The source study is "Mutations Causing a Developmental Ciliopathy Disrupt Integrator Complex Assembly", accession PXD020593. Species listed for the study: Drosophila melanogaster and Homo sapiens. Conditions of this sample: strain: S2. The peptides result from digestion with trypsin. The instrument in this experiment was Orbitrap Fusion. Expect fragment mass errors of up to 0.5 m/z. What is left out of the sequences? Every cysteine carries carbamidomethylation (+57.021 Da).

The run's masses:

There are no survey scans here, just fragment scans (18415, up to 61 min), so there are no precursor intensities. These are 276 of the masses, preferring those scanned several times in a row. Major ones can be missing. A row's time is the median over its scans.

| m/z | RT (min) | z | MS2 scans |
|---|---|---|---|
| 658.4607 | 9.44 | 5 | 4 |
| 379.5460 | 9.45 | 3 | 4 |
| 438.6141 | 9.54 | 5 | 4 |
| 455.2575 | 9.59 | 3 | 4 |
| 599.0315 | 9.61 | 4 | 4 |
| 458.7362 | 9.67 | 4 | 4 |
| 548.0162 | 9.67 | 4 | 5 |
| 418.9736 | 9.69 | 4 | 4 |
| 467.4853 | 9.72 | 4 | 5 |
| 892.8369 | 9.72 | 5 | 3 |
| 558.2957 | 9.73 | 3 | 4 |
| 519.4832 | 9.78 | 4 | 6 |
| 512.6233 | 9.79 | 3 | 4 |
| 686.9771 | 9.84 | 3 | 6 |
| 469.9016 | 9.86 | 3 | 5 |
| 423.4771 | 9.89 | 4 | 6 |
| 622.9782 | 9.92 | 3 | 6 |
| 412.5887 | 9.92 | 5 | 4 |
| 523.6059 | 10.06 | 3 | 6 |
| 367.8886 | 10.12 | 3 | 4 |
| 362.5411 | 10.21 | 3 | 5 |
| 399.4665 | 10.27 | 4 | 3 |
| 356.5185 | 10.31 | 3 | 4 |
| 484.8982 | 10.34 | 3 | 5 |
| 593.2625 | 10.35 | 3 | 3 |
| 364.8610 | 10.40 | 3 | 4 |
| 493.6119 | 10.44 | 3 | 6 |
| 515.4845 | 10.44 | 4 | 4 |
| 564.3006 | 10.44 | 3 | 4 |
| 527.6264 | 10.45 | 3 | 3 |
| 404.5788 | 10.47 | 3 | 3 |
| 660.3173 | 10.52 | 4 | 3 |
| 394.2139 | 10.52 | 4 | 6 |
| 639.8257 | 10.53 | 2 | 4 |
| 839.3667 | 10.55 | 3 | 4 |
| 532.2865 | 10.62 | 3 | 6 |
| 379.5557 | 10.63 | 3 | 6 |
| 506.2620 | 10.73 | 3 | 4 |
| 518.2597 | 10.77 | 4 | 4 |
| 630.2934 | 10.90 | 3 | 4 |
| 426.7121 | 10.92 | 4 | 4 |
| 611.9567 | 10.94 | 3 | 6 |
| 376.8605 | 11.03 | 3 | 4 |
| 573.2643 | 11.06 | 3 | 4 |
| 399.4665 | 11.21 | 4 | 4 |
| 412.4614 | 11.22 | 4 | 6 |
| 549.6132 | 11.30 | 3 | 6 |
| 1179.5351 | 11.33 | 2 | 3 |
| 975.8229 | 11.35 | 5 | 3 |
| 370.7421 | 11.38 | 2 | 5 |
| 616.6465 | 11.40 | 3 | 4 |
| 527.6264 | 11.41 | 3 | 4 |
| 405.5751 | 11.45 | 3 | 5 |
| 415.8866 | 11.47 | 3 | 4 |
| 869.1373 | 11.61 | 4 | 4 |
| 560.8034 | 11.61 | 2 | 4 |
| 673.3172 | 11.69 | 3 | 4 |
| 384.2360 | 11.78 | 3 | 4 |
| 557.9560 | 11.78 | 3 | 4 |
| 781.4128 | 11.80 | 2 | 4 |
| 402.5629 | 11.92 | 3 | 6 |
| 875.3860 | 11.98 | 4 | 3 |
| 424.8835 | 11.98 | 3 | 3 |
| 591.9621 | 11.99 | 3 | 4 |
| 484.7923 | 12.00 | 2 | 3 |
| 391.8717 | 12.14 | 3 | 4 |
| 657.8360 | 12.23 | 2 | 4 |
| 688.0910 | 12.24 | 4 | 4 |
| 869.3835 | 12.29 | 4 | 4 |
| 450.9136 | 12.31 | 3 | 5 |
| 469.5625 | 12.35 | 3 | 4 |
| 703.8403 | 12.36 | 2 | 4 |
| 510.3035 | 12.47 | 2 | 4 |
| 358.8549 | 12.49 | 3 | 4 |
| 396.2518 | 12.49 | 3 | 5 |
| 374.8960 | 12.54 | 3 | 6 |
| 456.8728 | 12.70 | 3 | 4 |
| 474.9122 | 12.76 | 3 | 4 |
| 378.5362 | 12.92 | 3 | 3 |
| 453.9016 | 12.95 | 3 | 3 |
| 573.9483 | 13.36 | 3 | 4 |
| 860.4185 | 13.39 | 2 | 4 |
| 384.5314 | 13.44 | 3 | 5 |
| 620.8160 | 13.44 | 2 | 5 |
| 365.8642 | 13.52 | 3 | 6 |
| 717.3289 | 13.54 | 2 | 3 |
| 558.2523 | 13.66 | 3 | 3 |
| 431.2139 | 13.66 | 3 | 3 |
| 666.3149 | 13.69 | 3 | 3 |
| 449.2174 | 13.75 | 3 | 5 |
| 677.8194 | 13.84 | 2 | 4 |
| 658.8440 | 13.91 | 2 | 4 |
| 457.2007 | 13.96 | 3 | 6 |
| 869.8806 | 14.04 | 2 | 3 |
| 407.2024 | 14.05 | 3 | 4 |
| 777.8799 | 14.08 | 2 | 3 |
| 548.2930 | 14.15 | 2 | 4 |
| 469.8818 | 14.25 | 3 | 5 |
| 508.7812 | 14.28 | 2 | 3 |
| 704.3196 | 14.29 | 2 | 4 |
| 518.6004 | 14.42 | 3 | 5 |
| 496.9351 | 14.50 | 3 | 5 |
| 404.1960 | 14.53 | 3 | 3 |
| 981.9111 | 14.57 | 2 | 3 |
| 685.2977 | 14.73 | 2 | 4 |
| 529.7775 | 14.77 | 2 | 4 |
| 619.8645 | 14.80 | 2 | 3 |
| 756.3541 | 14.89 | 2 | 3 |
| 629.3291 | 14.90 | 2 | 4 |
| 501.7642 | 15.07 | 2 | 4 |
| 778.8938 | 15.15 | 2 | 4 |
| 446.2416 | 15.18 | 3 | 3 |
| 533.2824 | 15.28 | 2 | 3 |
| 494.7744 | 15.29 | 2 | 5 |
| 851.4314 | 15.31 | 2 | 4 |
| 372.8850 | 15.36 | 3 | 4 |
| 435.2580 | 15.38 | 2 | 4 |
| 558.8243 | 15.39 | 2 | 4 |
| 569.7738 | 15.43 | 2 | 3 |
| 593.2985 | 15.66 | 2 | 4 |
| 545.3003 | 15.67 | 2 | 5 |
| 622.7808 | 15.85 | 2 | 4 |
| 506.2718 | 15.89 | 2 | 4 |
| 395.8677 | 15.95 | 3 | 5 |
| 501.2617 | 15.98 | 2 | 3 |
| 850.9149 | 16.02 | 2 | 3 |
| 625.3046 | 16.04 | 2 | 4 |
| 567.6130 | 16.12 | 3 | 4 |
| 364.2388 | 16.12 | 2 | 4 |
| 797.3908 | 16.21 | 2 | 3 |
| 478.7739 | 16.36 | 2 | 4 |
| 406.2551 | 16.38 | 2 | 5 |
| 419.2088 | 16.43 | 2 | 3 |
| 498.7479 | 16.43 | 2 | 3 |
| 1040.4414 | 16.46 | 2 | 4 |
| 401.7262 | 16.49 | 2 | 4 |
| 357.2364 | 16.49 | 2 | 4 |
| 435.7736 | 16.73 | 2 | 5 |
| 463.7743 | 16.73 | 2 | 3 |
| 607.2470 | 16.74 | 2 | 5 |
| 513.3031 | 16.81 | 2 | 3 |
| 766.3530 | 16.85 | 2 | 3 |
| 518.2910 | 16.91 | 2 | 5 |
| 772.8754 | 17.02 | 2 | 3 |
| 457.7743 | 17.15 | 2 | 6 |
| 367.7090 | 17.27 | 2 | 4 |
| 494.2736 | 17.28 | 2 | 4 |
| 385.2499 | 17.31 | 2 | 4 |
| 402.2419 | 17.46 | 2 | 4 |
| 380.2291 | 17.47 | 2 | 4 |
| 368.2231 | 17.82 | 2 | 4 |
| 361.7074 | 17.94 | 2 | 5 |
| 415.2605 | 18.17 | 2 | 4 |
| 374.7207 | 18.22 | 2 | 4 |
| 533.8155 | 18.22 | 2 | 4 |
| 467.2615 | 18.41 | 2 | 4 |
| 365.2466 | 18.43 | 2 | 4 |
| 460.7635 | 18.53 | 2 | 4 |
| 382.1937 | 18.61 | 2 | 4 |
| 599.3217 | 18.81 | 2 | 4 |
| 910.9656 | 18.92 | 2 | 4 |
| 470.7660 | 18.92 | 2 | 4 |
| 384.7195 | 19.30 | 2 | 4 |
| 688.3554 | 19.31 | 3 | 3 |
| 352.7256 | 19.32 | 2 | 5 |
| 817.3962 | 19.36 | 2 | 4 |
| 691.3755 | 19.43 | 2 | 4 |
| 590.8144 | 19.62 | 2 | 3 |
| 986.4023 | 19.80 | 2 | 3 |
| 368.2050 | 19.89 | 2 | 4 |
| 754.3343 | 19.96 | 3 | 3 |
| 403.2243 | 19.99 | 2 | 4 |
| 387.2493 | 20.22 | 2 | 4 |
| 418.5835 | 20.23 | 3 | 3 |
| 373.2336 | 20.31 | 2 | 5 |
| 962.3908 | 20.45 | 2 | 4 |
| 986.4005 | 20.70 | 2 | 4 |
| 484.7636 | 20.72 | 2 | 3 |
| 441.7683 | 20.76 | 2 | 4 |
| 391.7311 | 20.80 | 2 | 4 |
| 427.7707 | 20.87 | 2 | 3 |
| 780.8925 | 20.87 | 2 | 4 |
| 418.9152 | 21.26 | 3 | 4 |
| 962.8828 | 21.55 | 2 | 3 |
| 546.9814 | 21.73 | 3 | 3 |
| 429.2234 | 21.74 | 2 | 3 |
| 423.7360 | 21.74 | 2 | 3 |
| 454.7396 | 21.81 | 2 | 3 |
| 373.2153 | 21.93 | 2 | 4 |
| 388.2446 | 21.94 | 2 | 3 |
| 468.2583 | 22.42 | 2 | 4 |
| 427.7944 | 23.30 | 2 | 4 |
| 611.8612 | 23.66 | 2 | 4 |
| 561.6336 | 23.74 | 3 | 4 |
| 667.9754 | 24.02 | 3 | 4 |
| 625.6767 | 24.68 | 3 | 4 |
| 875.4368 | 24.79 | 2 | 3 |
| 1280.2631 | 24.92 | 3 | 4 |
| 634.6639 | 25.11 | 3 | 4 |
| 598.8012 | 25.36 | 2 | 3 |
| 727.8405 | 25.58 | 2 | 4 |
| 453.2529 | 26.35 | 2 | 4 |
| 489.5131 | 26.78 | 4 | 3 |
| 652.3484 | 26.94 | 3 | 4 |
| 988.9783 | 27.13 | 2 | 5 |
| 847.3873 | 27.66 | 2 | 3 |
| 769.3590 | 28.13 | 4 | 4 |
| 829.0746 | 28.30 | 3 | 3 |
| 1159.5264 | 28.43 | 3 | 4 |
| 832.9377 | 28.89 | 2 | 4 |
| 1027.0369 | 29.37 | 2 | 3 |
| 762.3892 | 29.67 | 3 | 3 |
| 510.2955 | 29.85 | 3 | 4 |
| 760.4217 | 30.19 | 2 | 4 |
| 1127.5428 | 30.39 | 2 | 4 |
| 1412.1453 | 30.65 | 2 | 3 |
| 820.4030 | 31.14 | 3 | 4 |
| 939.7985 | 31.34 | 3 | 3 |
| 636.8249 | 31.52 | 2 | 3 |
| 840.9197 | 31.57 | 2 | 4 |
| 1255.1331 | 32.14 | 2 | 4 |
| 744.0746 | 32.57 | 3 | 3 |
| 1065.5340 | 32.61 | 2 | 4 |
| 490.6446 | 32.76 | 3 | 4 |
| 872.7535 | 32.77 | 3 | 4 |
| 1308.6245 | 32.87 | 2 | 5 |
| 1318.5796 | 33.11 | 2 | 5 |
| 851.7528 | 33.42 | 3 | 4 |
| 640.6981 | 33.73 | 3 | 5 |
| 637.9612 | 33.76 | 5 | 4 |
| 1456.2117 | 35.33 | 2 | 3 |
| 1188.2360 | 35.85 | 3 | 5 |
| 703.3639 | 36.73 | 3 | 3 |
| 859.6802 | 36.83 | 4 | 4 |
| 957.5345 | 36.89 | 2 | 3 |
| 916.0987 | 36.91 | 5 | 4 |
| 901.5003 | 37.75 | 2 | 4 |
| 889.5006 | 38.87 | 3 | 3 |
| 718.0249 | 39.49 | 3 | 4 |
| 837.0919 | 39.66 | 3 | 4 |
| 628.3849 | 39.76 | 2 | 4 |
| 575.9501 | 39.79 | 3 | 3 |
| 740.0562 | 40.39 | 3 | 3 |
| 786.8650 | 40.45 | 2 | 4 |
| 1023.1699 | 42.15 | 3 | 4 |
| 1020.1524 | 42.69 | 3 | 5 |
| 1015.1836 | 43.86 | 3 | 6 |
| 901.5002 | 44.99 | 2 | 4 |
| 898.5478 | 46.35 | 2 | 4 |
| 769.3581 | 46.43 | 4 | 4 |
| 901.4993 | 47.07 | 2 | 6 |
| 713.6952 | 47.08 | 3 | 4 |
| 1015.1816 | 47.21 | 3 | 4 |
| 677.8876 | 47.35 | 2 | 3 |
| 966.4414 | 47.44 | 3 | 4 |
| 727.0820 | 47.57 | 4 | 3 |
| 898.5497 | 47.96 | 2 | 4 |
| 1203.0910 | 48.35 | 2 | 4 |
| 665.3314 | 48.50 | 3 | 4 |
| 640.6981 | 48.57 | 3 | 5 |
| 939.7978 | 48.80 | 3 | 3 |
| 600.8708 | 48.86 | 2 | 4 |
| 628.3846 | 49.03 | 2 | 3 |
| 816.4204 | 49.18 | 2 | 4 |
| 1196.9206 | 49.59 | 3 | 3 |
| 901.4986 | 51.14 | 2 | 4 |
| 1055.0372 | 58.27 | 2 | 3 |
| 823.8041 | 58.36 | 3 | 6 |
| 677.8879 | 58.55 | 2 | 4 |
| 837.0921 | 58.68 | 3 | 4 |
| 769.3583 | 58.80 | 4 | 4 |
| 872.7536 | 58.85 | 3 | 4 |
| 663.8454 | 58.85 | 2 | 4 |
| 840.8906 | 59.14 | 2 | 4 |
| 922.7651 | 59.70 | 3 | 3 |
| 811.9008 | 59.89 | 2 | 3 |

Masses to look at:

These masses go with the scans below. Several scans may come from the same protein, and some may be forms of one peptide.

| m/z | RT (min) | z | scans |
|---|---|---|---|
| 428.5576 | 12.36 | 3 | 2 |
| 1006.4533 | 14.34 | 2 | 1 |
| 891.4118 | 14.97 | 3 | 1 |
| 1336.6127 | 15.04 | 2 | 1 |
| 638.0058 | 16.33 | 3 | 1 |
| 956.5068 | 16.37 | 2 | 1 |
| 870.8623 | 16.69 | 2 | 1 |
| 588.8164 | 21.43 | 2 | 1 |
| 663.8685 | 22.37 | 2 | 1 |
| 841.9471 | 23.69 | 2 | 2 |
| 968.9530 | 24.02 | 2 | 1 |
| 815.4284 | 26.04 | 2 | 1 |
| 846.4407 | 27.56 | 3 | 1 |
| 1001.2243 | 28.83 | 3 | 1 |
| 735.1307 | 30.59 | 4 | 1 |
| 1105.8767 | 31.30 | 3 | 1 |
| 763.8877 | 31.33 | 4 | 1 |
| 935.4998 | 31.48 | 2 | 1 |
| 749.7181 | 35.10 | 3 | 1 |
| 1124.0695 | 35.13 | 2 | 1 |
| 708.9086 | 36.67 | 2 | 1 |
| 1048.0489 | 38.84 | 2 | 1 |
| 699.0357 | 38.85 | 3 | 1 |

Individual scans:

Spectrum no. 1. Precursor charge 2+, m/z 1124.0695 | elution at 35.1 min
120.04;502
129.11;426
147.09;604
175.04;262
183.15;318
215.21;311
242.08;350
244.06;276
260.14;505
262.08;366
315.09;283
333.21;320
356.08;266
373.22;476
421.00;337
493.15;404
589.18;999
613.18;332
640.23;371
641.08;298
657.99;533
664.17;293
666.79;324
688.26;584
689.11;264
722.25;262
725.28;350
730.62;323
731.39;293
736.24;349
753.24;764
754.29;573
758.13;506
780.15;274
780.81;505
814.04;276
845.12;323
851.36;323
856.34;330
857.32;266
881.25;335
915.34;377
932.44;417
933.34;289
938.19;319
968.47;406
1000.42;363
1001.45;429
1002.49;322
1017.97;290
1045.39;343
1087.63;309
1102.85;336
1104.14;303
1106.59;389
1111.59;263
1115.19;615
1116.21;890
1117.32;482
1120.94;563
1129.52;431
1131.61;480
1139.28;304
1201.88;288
Fragment matches: 120.04 -> imm. F, 147.09 -> y1, 242.08 -> y2-H2O, 260.14 -> y2, 315.09 -> b3-H2O, 333.21 -> b3, 373.22 -> y3, 493.15 -> b4, 589.18 -> y5, 640.23 -> b5, 688.26 -> y6, 689.11 -> y6 isotope, 736.24 -> b6-NH3, 753.24 -> b6, 915.34 -> y8, 1001.45 -> b8, 1002.49 -> b8 isotope, 1115.19 -> parent-H2O++, 1131.61 -> y10
Assignment: KGFCFITFDSEQVVTDLLK (0.99)
Source protein: RNA-binding protein squid (sqd, Q08473)

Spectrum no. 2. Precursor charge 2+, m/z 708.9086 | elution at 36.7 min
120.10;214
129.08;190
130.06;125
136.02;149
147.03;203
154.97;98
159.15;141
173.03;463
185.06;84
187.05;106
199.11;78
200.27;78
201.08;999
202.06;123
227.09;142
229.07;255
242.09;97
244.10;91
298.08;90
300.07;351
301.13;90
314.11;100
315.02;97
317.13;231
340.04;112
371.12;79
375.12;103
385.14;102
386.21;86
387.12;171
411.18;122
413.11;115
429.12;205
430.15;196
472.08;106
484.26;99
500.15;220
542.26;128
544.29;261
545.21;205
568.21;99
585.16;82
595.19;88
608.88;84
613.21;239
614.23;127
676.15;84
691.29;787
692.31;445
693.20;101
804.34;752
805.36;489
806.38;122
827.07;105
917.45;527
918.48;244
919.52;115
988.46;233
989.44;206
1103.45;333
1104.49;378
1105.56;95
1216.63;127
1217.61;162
Fragment matches: 120.10 -> imm. F, 129.08 -> y1-H2O, 147.03 -> y1, 173.03 -> a2, 201.08 -> b2, 242.09 -> y2-H2O, 300.07 -> y3-NH3, 314.11 -> b3, 317.13 -> y3, 411.18 -> b4-H2O, 429.12 -> b4, 472.08 -> a5, 500.15 -> b5, 544.29 -> y5, 595.19 -> b6-H2O, 608.88 -> y11++, 613.21 -> b6, 614.23 -> b6 isotope, 691.29 -> y6, 692.31 -> y6 isotope, 804.34 -> y7, 805.36 -> y7 isotope, 917.45 -> y8, 918.48 -> y8 isotope, 988.46 -> y9, 1103.45 -> y10, 1216.63 -> y11
Assignment: AELDALLFNLGIK (0.99)
Source protein: PTB domain-containing adapter protein ced-6 (ced-6, Q7JUY7)

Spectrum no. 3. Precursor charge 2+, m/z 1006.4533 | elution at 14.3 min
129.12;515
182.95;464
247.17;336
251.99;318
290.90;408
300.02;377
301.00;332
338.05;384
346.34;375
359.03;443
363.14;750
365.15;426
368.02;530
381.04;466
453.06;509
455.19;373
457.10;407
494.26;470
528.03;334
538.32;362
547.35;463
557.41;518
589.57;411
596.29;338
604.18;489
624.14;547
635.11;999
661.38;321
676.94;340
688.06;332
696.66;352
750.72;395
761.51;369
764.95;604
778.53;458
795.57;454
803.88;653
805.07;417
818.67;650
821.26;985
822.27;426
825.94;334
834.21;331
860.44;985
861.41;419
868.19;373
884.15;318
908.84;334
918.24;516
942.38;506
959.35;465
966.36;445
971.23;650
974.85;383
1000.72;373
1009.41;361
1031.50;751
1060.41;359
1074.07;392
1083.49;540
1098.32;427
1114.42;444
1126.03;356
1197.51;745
Fragment matches: 363.14 -> y3, 635.11 -> y6, 821.26 -> y8, 822.27 -> y8 isotope, 1009.41 -> y10, 1197.51 -> y12
Assignment: AAVGSVSDGATSSTADGQSGMR (0.90)
Source protein: RecQ-like DNA helicase Blm (Blm, Q9VGI8)

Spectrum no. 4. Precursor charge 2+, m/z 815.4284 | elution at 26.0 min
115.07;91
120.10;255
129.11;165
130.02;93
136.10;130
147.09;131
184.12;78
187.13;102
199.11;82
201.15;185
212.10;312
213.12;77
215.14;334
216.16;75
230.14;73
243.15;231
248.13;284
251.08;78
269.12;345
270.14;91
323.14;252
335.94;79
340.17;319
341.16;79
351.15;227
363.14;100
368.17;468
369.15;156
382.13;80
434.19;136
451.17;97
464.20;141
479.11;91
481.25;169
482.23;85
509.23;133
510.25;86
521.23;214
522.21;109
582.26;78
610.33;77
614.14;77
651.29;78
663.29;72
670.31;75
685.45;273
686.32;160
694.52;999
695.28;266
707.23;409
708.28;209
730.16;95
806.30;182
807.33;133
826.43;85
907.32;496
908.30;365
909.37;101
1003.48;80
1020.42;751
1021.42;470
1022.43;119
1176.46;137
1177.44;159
Fragment matches: 129.11 -> y1-H2O, 147.09 -> y1, 215.14 -> a2, 230.14 -> y2-H2O, 243.15 -> b2, 248.13 -> y2, 323.14 -> b3-NH3, 340.17 -> b3, 363.14 -> y3, 434.19 -> y4, 521.23 -> y5, 582.26 -> a6, 610.33 -> b6, 685.45 -> y13-H2O++, 694.52 -> y13++, 707.23 -> y6, 708.28 -> y6 isotope, 806.30 -> y7, 907.32 -> y8, 908.30 -> y8 isotope, 1003.48 -> y9-NH3, 1020.42 -> y9, 1021.42 -> y9 isotope, 1176.46 -> y11
Assignment: IEPNGVITVWSADTK (0.99)
Source protein: Lamin Dm0 (Lam, P08928)

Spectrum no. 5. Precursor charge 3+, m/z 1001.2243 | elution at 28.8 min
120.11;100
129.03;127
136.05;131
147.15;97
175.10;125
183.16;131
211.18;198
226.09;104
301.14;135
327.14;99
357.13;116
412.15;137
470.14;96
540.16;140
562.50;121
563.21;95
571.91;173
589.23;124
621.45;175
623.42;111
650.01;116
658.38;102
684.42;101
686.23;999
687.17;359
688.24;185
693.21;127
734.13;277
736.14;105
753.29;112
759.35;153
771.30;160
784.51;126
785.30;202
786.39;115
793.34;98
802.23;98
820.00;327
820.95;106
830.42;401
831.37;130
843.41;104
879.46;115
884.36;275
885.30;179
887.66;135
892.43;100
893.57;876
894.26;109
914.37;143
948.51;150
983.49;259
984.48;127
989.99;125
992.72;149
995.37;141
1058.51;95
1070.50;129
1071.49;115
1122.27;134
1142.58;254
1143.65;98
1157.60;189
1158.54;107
Fragment matches: 129.03 -> y1-H2O, 147.15 -> y1, 211.18 -> b2 or b4++, 589.23 -> y6, 684.42 -> b16-H2O++, 686.23 -> y7, 687.17 -> y7 isotope, 693.21 -> b16++, 759.35 -> b8 or y16++, 784.51 -> b18-H2O++, 785.30 -> y8, 786.39 -> y8 isotope, 793.34 -> b18++, 820.00 -> b19-H2O++, 830.42 -> b9, 831.37 -> b9 isotope, 879.46 -> b20++, 884.36 -> y9, 885.30 -> y9 isotope, 893.57 -> y30+++, 983.49 -> y10, 995.37 -> parent-H2O+++, 1070.50 -> y11, 1122.27 -> y25++, 1142.58 -> b13, 1143.65 -> b13 isotope, 1157.60 -> y12
Assignment: LPLPPGLAAPGSAVGSVTATSSSVVVPGAADKK (0.90)
Source protein: LP18708p (nocte, Q9W2U7)

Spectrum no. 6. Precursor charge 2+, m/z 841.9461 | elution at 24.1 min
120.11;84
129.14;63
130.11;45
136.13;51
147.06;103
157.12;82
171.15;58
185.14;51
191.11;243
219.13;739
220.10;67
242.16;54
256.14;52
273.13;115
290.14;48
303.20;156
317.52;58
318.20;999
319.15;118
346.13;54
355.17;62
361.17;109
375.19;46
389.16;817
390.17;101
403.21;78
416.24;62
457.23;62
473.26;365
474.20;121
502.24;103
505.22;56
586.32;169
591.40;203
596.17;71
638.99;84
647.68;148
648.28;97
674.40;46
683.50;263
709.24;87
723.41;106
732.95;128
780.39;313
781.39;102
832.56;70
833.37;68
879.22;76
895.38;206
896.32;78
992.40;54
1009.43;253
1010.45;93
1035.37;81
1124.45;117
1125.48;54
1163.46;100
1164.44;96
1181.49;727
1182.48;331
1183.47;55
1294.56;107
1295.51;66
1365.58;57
Fragment matches: no assignments
Assignment: no confident match

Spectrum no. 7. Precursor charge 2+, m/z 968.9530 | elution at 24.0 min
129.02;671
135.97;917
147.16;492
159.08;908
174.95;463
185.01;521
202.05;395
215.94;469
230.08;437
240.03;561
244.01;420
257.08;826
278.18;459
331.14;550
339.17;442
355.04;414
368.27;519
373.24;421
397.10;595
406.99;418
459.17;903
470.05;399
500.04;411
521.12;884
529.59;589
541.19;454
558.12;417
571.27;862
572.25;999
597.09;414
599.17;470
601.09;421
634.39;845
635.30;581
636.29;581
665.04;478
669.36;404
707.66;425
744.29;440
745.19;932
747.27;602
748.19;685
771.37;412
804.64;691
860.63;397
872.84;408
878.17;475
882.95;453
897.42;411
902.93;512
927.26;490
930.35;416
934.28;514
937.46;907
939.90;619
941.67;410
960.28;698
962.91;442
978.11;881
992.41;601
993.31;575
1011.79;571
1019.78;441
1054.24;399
Fragment matches: 129.02 -> y1-H2O, 147.16 -> y1, 174.95 -> a2, 185.01 -> b2-H2O, 278.18 -> y2, 331.14 -> b3, 406.99 -> y3, 459.17 -> b4, 521.12 -> y4, 558.12 -> b5, 634.39 -> y5, 747.27 -> y6, 960.28 -> parent-H2O++, 992.41 -> y8
Assignment: TTQQVEEENMLINEMK (0.99)
Source protein: DNA methyltransferase 1-associated protein 1 (DMAP1, Q7K3D8)

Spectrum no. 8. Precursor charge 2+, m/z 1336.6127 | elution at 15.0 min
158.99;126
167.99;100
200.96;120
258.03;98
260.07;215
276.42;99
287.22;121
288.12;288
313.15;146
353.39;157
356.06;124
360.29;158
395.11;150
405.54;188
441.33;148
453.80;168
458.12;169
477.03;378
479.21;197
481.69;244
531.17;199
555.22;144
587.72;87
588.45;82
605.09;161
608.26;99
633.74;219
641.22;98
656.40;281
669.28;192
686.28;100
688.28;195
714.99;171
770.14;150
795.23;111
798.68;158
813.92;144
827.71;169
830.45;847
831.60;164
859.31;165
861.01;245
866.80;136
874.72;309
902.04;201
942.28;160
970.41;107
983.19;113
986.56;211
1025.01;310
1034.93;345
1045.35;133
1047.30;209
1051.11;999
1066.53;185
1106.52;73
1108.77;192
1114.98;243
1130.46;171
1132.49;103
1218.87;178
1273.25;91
Fragment matches: 158.99 -> a2, 258.03 -> y2-H2O, 260.07 -> a3, 288.12 -> b3, 458.12 -> b5, 477.03 -> y4, 555.22 -> b6-H2O, 605.09 -> y5, 830.45 -> y7, 831.60 -> y7 isotope, 1034.93 -> b19++, 1130.46 -> y10
Assignment: SVTAVDGNEQLYHQQGDPQQSNEK (0.90)
Source protein: Lamin Dm0 (Lam, P08928)

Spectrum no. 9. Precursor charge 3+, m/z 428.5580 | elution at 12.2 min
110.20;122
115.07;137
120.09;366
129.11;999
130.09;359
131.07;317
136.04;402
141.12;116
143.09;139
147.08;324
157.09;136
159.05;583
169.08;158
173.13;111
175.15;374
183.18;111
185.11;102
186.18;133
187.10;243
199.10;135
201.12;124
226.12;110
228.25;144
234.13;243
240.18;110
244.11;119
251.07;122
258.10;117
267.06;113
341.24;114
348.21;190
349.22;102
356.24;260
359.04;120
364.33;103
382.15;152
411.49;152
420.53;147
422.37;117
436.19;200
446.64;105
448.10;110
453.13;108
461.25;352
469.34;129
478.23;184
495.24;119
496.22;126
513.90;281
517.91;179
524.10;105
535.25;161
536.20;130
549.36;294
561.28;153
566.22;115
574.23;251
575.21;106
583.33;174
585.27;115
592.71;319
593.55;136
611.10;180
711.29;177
Fragment matches: 110.20 -> imm. H, 129.11 -> y1-H2O, 147.08 -> y1, 159.05 -> a2, 169.08 -> b2-H2O, 187.10 -> b2, 234.13 -> y2, 258.10 -> b3, 348.21 -> y3, 461.25 -> y4, 478.23 -> y8++, 513.90 -> y9++, 549.36 -> y10++, 592.71 -> y11++
Assignment: VSAADEHIINSK (0.99)
Source protein: RNA-binding protein squid (sqd, Q08473)

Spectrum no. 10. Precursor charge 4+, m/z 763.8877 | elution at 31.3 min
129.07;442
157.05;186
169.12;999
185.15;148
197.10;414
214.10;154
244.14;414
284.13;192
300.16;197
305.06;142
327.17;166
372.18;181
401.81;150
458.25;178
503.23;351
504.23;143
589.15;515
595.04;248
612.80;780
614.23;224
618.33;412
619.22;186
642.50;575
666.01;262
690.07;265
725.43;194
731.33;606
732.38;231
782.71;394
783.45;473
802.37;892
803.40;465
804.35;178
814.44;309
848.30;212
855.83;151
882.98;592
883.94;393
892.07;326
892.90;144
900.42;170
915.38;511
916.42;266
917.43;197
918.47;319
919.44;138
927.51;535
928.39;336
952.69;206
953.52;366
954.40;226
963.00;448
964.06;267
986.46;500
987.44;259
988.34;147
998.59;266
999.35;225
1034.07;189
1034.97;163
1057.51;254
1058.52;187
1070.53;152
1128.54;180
Fragment matches: 129.07 -> y1-H2O, 169.12 -> a2, 197.10 -> b2, 244.14 -> y2, 284.13 -> b3, 372.18 -> y3, 401.81 -> y7++, 458.25 -> y8++, 503.23 -> y4, 504.23 -> y4 isotope, 614.23 -> b6, 618.33 -> y5, 619.22 -> y5 isotope, 725.43 -> b14++, 731.33 -> y6, 732.38 -> y6 isotope, 782.71 -> b15++, 802.37 -> y7, 803.40 -> y7 isotope, 848.30 -> b16++, 882.98 -> b17-H2O++, 892.07 -> b17++, 915.38 -> y8, 916.42 -> y8 isotope, 927.51 -> b18++, 963.00 -> b19++, 986.46 -> y9, 987.44 -> y9 isotope, 998.59 -> b20++, 1034.07 -> b21++, 1057.51 -> y10, 1058.52 -> y10 isotope, 1128.54 -> y11
Assignment: PVSGCLPTATHSLQDMSAAAAAIALDMKPK (0.99)
Source protein: Mesoderm-expressed 2, isoform B (Mes2, Q9VNP3)

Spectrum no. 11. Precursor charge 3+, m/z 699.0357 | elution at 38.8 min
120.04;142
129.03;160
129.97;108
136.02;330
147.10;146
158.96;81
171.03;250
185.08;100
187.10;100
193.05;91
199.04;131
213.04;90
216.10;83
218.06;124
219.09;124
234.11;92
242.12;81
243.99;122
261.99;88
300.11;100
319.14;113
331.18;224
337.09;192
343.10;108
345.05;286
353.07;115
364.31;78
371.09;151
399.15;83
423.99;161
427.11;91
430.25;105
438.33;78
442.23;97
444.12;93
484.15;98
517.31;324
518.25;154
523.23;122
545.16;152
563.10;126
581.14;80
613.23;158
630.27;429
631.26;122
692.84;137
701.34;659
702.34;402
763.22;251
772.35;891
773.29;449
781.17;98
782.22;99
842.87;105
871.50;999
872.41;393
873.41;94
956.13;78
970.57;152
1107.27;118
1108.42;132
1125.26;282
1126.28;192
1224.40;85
Fragment matches: 129.03 -> y1-H2O, 136.02 -> imm. Y, 147.10 -> y1, 218.06 -> y2, 331.18 -> y3, 337.09 -> a4, 430.25 -> y4, 517.31 -> y5, 563.10 -> b11++ or b6-H2O, 581.14 -> b6, 630.27 -> y6, 631.26 -> y6 isotope, 701.34 -> y7, 763.22 -> b8-H2O, 772.35 -> y8, 773.29 -> y8 isotope, 871.50 -> y9, 872.41 -> y9 isotope, 970.57 -> y10, 1224.40 -> b12
Assignment: GSGYSETVTNEVVAALSVLAK (0.99)
Source protein: RNA-binding protein Pasilla (ps, A0A0B4KGY6)

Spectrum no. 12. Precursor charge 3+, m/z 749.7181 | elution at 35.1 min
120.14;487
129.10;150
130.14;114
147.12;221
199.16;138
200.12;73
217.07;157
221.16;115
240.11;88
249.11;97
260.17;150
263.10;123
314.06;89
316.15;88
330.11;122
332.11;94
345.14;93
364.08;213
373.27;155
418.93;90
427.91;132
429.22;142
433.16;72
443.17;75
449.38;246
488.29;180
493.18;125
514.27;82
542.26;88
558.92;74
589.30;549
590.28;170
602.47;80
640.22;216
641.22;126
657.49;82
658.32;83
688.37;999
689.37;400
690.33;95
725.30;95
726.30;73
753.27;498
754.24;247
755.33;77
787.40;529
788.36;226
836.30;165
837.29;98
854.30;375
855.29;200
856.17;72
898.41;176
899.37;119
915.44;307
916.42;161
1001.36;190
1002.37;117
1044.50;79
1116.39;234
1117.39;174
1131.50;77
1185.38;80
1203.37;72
Same neutral mass as scan 1, in a different charge state and at about the same time. The peaks in common include scan 1's b8, y1, y2, y3, y5, y6, y8 and y10.
Fragment matches: 120.14 -> imm. F, 129.10 -> y1-H2O, 147.12 -> y1, 260.17 -> y2, 316.15 -> b3-NH3, 373.27 -> y3, 427.91 -> b7++, 488.29 -> y4, 493.18 -> b4, 558.92 -> b9++, 589.30 -> y5, 590.28 -> y5 isotope, 602.47 -> b10++, 640.22 -> b5, 688.37 -> y6, 689.37 -> y6 isotope, 725.30 -> a6, 753.27 -> b6, 754.24 -> b6 isotope, 787.40 -> y7, 788.36 -> y7 isotope, 836.30 -> b7-H2O, 854.30 -> b7, 855.29 -> b7 isotope, 898.41 -> y8-NH3, 899.37 -> y8-NH3 isotope, 915.44 -> y8, 916.42 -> y8 isotope, 1001.36 -> b8, 1002.37 -> b8 isotope, 1044.50 -> y9, 1116.39 -> b9, 1117.39 -> b9 isotope, 1131.50 -> y10, 1203.37 -> b10
Assignment: KGFCFITFDSEQVVTDLLK (0.99)
Source protein: RNA-binding protein squid (sqd, Q08473)

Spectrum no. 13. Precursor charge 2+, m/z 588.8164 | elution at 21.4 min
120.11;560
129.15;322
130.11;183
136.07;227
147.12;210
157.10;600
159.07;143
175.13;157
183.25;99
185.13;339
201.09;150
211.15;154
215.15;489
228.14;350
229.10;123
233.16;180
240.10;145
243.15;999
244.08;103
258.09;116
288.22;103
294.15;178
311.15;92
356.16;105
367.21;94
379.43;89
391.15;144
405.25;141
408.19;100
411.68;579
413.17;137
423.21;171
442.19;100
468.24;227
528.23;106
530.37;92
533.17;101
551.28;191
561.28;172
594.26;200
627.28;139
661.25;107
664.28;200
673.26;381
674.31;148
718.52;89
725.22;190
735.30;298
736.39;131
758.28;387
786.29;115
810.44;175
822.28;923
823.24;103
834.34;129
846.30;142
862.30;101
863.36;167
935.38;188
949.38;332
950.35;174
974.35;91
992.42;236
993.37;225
Fragment matches: 120.11 -> imm. F, 129.15 -> y1-H2O, 147.12 -> y1, 157.10 -> a2, 185.13 -> b2, 294.15 -> y2, 423.21 -> y3, 442.19 -> b4, 551.28 -> y4, 664.28 -> y5, 735.30 -> y6, 863.36 -> y7, 992.42 -> y8
Assignment: ALEQAIQEFK (0.99)
Source protein: DNA methyltransferase 1-associated protein 1 (DMAP1, Q7K3D8)

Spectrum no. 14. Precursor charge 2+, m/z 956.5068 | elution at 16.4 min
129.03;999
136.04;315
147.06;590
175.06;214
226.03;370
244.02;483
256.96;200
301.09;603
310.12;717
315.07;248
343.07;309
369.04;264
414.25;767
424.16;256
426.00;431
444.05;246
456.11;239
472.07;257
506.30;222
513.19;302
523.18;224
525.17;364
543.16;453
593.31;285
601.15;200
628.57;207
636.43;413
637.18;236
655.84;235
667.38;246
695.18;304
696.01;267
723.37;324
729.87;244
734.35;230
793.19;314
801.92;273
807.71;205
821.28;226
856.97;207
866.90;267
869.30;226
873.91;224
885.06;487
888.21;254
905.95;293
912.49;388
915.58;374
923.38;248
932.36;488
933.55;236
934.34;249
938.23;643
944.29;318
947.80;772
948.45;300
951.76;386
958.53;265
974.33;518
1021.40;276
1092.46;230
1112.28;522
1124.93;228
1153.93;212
Fragment matches: 129.03 -> y1-H2O, 136.04 -> imm. Y, 147.06 -> y1, 310.12 -> y2, 456.11 -> b4, 506.30 -> y4-NH3, 523.18 -> y4, 723.37 -> y6, 793.19 -> y13++, 801.92 -> b14++, 856.97 -> y14++, 947.80 -> parent-H2O++, 1092.46 -> y9
Assignment: AQQQINHLQQTVNVYK (0.99)
Source protein: PTB domain-containing adapter protein ced-6 (ced-6, Q7JUY7)

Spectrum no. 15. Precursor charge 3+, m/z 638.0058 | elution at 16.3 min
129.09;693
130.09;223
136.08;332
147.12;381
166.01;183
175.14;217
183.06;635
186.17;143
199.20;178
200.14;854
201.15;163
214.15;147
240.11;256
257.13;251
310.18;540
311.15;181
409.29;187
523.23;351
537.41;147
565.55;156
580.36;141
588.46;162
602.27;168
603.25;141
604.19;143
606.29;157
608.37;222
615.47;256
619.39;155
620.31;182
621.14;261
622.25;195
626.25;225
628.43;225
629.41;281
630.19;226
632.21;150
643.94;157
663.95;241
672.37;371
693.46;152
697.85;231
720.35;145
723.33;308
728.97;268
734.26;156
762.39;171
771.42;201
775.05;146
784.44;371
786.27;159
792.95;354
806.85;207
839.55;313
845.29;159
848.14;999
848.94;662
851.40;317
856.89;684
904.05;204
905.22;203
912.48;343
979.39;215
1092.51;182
Same neutral mass as scan 14, in a different charge state and at about the same time. The peaks in common include scan 14's y1, y2, y4, y6, y9, y13++ and y14++.
Fragment matches: 129.09 -> y1-H2O, 136.08 -> imm. Y, 147.12 -> y1, 183.06 -> b2-NH3, 200.14 -> b2, 310.18 -> y2, 409.29 -> y3, 523.23 -> y4, 615.47 -> y10++, 632.21 -> parent-H2O+++, 672.37 -> y11++, 723.33 -> y6, 728.97 -> y12++, 792.95 -> y13++, 851.40 -> y7, 856.89 -> y14++, 979.39 -> y8, 1092.51 -> y9
Assignment: AQQQINHLQQTVNVYK (0.99)
Source protein: PTB domain-containing adapter protein ced-6 (ced-6, Q7JUY7)

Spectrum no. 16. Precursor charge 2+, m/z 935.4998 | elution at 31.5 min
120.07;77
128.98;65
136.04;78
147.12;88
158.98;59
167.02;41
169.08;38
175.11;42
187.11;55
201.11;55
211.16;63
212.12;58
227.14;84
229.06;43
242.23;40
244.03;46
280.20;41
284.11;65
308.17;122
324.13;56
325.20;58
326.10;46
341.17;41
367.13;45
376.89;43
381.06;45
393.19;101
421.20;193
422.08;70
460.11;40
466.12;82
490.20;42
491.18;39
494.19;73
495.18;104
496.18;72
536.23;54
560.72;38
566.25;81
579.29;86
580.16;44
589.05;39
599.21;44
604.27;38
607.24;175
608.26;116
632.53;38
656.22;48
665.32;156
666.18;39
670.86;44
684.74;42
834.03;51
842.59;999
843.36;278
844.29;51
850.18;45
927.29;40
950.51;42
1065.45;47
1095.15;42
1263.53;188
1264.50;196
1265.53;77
Fragment matches: 128.98 -> y1-H2O, 136.04 -> imm. Y, 147.12 -> y1, 158.98 -> a2, 169.08 -> b2-H2O, 187.11 -> b2, 284.11 -> b3, 367.13 -> y3, 381.06 -> b4, 421.20 -> y4-NH3, 422.08 -> y4-NH3 isotope, 466.12 -> a5, 494.19 -> b5, 495.18 -> y5, 579.29 -> a6, 607.24 -> b6, 608.26 -> y6, 665.32 -> y7, 666.18 -> y7 isotope, 842.59 -> y17++, 950.51 -> y10, 1065.45 -> y11, 1263.53 -> y13
Assignment: DAPPLLPTDTALGIGAGYK (0.99)
Source protein: DNA methyltransferase 1-associated protein 1 (DMAP1, Q7K3D8)

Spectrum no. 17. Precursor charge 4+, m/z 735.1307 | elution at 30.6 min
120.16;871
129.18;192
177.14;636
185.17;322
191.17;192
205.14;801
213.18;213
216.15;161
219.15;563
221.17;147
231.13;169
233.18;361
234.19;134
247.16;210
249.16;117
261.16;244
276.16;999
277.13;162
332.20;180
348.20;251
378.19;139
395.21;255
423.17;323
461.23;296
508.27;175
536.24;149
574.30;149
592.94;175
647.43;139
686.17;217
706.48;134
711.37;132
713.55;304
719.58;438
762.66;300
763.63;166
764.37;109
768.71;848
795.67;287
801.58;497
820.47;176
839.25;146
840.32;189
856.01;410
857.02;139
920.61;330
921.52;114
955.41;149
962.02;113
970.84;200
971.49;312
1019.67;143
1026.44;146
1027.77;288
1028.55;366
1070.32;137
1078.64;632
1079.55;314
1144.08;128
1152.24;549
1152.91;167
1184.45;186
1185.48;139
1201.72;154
Against scan 9, this peptide measures about 1653.84 Da heavier. Recurring here: scan 9's y2, y3, y4 and y11++.
Fragment matches: 120.16 -> imm. F, 129.18 -> y1-H2O, 177.14 -> a2, 205.14 -> b2, 216.15 -> y2-H2O, 231.13 -> y4++, 234.19 -> y2, 276.16 -> b3, 348.20 -> y3, 395.21 -> a4, 423.17 -> b4, 461.23 -> y4, 508.27 -> a5, 536.24 -> b5, 574.30 -> y5, 592.94 -> y11++, 706.48 -> b13++ or y13++, 711.37 -> y6, 719.58 -> y20+++, 768.71 -> y21+++, 801.58 -> y22+++, 820.47 -> y15++, 839.25 -> y23+++, 840.32 -> y7, 856.01 -> y16++, 920.61 -> y17++, 955.41 -> y8, 962.02 -> y18-H2O++, 971.49 -> y18++, 1026.44 -> y9, 1078.64 -> y20++, 1152.24 -> y21++, 1184.45 -> y11, 1185.48 -> y11 isotope, 1201.72 -> y22++
Assignment: GFAFIVFTNTEAIDKVSAADEHIINSK (0.99)
Source protein: RNA-binding protein squid (sqd, Q08473)

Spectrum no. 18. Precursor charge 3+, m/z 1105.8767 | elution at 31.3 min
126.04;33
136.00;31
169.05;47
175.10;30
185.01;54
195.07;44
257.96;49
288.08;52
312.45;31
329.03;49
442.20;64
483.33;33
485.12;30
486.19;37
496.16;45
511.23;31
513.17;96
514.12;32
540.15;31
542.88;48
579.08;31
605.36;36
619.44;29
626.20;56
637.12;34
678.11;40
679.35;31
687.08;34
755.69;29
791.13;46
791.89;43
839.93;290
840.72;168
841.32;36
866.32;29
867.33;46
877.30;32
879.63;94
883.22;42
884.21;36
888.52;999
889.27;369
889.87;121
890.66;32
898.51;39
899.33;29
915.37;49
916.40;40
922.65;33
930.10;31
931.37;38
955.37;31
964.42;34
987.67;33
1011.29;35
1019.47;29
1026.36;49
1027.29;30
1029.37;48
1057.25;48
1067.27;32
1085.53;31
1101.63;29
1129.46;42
Fragment matches: 175.10 -> y1, 185.01 -> b2, 288.08 -> y2, 442.20 -> b4, 496.16 -> b5-NH3, 513.17 -> b5, 626.20 -> b6, 839.93 -> y14++, 879.63 -> y15-H2O++ or y15-NH3++, 888.52 -> y15++, 1026.36 -> y8, 1027.29 -> y8 isotope
Assignment: ALEQAIQEFKVDPAPPPTEDICTSFNELR (0.99)
Source protein: DNA methyltransferase 1-associated protein 1 (DMAP1, Q7K3D8)

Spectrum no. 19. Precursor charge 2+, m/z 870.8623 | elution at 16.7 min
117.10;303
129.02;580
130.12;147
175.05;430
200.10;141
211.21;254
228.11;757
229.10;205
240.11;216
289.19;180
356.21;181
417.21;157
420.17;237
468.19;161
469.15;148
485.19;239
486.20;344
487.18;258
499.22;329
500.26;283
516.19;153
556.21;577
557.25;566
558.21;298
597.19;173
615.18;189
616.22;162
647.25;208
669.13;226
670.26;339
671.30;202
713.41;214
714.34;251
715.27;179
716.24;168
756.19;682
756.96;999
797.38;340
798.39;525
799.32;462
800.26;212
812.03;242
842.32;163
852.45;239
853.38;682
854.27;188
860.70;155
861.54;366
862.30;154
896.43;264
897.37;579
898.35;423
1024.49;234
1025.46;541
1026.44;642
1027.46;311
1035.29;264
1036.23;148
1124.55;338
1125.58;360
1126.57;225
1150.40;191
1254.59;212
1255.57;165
Fragment matches: 175.05 -> y1, 200.10 -> a2, 211.21 -> b2-NH3, 228.11 -> b2, 289.19 -> y2, 417.21 -> y7++, 420.17 -> y3, 516.19 -> y4-NH3, 647.25 -> y5, 861.54 -> parent-H2O++, 1035.29 -> y9, 1036.23 -> y9 isotope, 1150.40 -> y10
Assignment: LNSM[+15.9949]EDSDADNLMNR (0.99)
Source protein: Mesoderm-expressed 2, isoform B (Mes2, Q9VNP3)

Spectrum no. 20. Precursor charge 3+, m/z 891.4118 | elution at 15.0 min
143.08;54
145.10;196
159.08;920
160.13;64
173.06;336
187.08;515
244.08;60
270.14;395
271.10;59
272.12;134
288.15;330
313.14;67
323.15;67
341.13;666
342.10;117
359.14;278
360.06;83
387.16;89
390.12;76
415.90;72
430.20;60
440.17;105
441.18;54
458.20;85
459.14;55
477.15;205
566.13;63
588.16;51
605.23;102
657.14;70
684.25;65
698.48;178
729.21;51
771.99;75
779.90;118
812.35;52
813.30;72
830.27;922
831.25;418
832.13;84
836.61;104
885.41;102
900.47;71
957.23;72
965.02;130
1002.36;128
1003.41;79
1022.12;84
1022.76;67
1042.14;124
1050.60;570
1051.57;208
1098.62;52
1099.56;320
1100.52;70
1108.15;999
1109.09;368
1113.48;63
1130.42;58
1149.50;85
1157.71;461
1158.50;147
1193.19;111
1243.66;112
The same neutral mass as scan 8, in a different charge state and at about the same time. Shared peaks include scan 8's b3, b5, y4, y5, y7 and y10.
Fragment matches: 159.08 -> a2, 187.08 -> b2, 270.14 -> b3-H2O, 288.15 -> b3, 341.13 -> b4-H2O, 359.14 -> b4, 360.06 -> b4 isotope, 390.12 -> y3, 430.20 -> a5, 440.17 -> b5-H2O, 458.20 -> b5, 477.15 -> y4, 588.16 -> y5-NH3, 605.23 -> y5, 698.48 -> y12++, 779.90 -> y13++, 812.35 -> y7-H2O, 813.30 -> y7-NH3, 830.27 -> y7, 831.25 -> y7 isotope, 836.61 -> y14++, 885.41 -> parent-H2O+++, 900.47 -> y15++, 965.02 -> y16++, 1002.36 -> y9, 1003.41 -> y9 isotope, 1022.12 -> y17++, 1050.60 -> y18++, 1098.62 -> b20++, 1108.15 -> y19++, 1113.48 -> y10-NH3, 1130.42 -> y10, 1157.71 -> y20++, 1193.19 -> y21++, 1243.66 -> y22++
Assignment: SVTAVDGNEQLYHQQGDPQQSNEK (0.99)
Source protein: Lamin Dm0 (Lam, P08928)

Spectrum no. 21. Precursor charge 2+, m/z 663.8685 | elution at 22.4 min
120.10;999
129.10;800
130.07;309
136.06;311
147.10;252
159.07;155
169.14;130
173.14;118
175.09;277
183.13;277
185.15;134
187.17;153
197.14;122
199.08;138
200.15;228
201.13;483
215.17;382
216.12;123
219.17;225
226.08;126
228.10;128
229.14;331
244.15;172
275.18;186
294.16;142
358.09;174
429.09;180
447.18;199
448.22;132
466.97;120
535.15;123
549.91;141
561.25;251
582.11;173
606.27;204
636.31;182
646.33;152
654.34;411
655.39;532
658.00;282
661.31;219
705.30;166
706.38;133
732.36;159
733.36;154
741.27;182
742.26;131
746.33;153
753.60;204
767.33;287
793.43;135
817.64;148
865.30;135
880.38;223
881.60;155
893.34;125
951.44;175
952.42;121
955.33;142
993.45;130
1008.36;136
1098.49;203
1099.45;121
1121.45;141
Fragment matches: 120.10 -> imm. F, 129.10 -> y1-H2O, 136.06 -> imm. Y, 147.10 -> y1, 201.13 -> a2, 229.14 -> b2, 275.18 -> y2, 358.09 -> b3-H2O, 429.09 -> b4-H2O, 447.18 -> b4, 549.91 -> y9++, 636.31 -> y5-H2O, 654.34 -> y5, 767.33 -> y6, 880.38 -> y7, 951.44 -> y8, 952.42 -> y8 isotope, 1098.49 -> y9, 1099.45 -> y9 isotope
Assignment: EVFALLYTDKK (0.99)
Source protein: DNA methyltransferase 1-associated protein 1 (DMAP1, Q7K3D8)

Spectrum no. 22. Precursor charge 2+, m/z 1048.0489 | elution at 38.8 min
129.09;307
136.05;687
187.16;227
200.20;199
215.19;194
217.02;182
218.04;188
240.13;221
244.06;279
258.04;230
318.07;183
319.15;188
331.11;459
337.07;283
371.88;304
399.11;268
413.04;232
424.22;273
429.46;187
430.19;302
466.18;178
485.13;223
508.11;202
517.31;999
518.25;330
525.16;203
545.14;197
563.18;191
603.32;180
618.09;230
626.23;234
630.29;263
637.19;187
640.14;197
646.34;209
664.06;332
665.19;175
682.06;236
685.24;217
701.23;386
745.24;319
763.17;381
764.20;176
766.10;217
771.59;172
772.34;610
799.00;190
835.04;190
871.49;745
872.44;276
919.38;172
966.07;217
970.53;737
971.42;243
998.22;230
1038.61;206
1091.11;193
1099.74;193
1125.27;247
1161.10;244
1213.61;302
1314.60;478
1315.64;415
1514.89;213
The same neutral mass as scan 11, at another charge and at about the same time. Recurring here: that scan's y3, y4, y5, y6, y7, y8, y9 and y10.
Fragment matches: 136.05 -> imm. Y, 218.04 -> y2, 331.11 -> y3, 337.07 -> a4, 430.19 -> y4, 517.31 -> y5, 518.25 -> y5 isotope, 563.18 -> b6-H2O, 630.29 -> y6, 664.06 -> b7-H2O, 665.19 -> b7-H2O isotope, 682.06 -> b7, 701.23 -> y7, 763.17 -> b8-H2O, 764.20 -> b8-H2O isotope, 772.34 -> y8, 871.49 -> y9, 872.44 -> y9 isotope, 970.53 -> y10, 971.42 -> y10 isotope, 1125.27 -> b11, 1213.61 -> y12, 1314.60 -> y13, 1315.64 -> y13 isotope, 1514.89 -> y15
Assignment: GSGYSETVTNEVVAALSVLAK (0.99)
Source protein: RNA-binding protein Pasilla (ps, A0A0B4KGY6)

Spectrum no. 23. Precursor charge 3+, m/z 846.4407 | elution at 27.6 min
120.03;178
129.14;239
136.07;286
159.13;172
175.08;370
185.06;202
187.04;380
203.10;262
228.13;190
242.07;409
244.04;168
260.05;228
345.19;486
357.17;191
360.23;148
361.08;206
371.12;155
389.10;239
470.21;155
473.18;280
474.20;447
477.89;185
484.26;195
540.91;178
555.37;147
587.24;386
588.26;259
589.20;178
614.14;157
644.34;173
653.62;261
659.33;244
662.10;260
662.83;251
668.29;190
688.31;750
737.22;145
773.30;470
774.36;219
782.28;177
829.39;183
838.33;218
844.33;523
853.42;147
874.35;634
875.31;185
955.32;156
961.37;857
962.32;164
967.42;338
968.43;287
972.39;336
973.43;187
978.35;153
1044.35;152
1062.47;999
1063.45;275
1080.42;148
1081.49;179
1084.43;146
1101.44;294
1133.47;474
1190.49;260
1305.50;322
Fragment matches: 175.08 -> y1, 185.06 -> b3++, 360.23 -> y3, 473.18 -> y4, 484.26 -> b4 or b9++, 540.91 -> b10++, 555.37 -> b5, 588.26 -> y5, 659.33 -> y6, 662.83 -> b12++, 668.29 -> b6, 773.30 -> y7, 774.36 -> y7 isotope, 782.28 -> b7, 838.33 -> b15-H2O++, 844.33 -> y8, 853.42 -> b8, 874.35 -> b16-H2O++ or b16-NH3++, 967.42 -> b9, 972.39 -> y9, 973.43 -> y9 isotope, 1062.47 -> b10-H2O, 1063.45 -> b10-H2O isotope, 1080.42 -> b10 or b20-H2O++, 1084.43 -> y10-NH3, 1101.44 -> y10
Assignment: VRIDALNANINELEQANADLNAR (0.99)
Source protein: Lamin Dm0 (Lam, P08928)

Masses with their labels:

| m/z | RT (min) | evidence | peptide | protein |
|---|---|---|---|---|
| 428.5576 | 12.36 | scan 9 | VSAADEHIINSK | sqd |
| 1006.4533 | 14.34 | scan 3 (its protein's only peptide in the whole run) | AAVGSVSDGATSSTADGQSGMR | Blm (rests on one peptide) |
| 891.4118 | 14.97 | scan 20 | SVTAVDGNEQLYHQQGDPQQSNEK | Lam |
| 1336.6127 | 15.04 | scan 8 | SVTAVDGNEQLYHQQGDPQQSNEK | Lam |
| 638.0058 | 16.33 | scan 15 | AQQQINHLQQTVNVYK | ced-6 |
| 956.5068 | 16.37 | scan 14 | AQQQINHLQQTVNVYK | ced-6 |
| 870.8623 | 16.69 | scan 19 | LNSM[+15.9949]EDSDADNLMNR | Mes2 |
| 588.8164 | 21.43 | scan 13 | ALEQAIQEFK | DMAP1 |
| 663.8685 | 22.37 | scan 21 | EVFALLYTDKK | DMAP1 |
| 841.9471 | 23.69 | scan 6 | unassigned | - |
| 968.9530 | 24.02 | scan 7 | TTQQVEEENMLINEMK | DMAP1 |
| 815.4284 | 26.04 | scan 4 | IEPNGVITVWSADTK | Lam |
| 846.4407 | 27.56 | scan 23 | VRIDALNANINELEQANADLNAR | Lam |
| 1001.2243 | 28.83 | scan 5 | LPLPPGLAAPGSAVGSVTATSSSVVVPGAADKK | nocte |
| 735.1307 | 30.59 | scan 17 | GFAFIVFTNTEAIDKVSAADEHIINSK | sqd |
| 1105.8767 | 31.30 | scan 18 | ALEQAIQEFKVDPAPPPTEDICTSFNELR | DMAP1 |
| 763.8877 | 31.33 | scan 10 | PVSGCLPTATHSLQDMSAAAAAIALDMKPK | Mes2 |
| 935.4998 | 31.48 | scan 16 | DAPPLLPTDTALGIGAGYK | DMAP1 |
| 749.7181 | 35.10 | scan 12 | KGFCFITFDSEQVVTDLLK | sqd |
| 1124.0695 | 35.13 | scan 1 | KGFCFITFDSEQVVTDLLK | sqd |
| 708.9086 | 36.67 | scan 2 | AELDALLFNLGIK | ced-6 |
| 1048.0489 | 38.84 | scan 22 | GSGYSETVTNEVVAALSVLAK | ps |
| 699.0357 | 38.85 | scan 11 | GSGYSETVTNEVVAALSVLAK | ps |

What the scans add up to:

- Scans 1, 9, 12 and 17: 3 peptides of RNA-binding protein squid (sqd, Q08473). These scans cover residues 98-124 and 177-195 of its 344 residues.
- Scans 2, 14 and 15: 2 peptides of PTB domain-containing adapter protein ced-6 (ced-6, Q7JUY7). These scans cover residues 252-267 and 280-292 of its 517 residues.
- Scans 4, 8, 20 and 23: 3 peptides of Lamin Dm0 (Lam, P08928). These scans cover residues 320-342, 523-537 and 595-618 of its 622 residues.
- Scans 7, 13, 16, 18 and 21: 5 peptides of DNA methyltransferase 1-associated protein 1 (DMAP1, Q7K3D8). These scans cover residues 48-77, 234-249 and 350-378 of its 433 residues.
- Scans 10 and 19: 2 peptides of Mesoderm-expressed 2, isoform B (Mes2, Q9VNP3). These scans cover residues 3-32 and 407-421 of its 437 residues.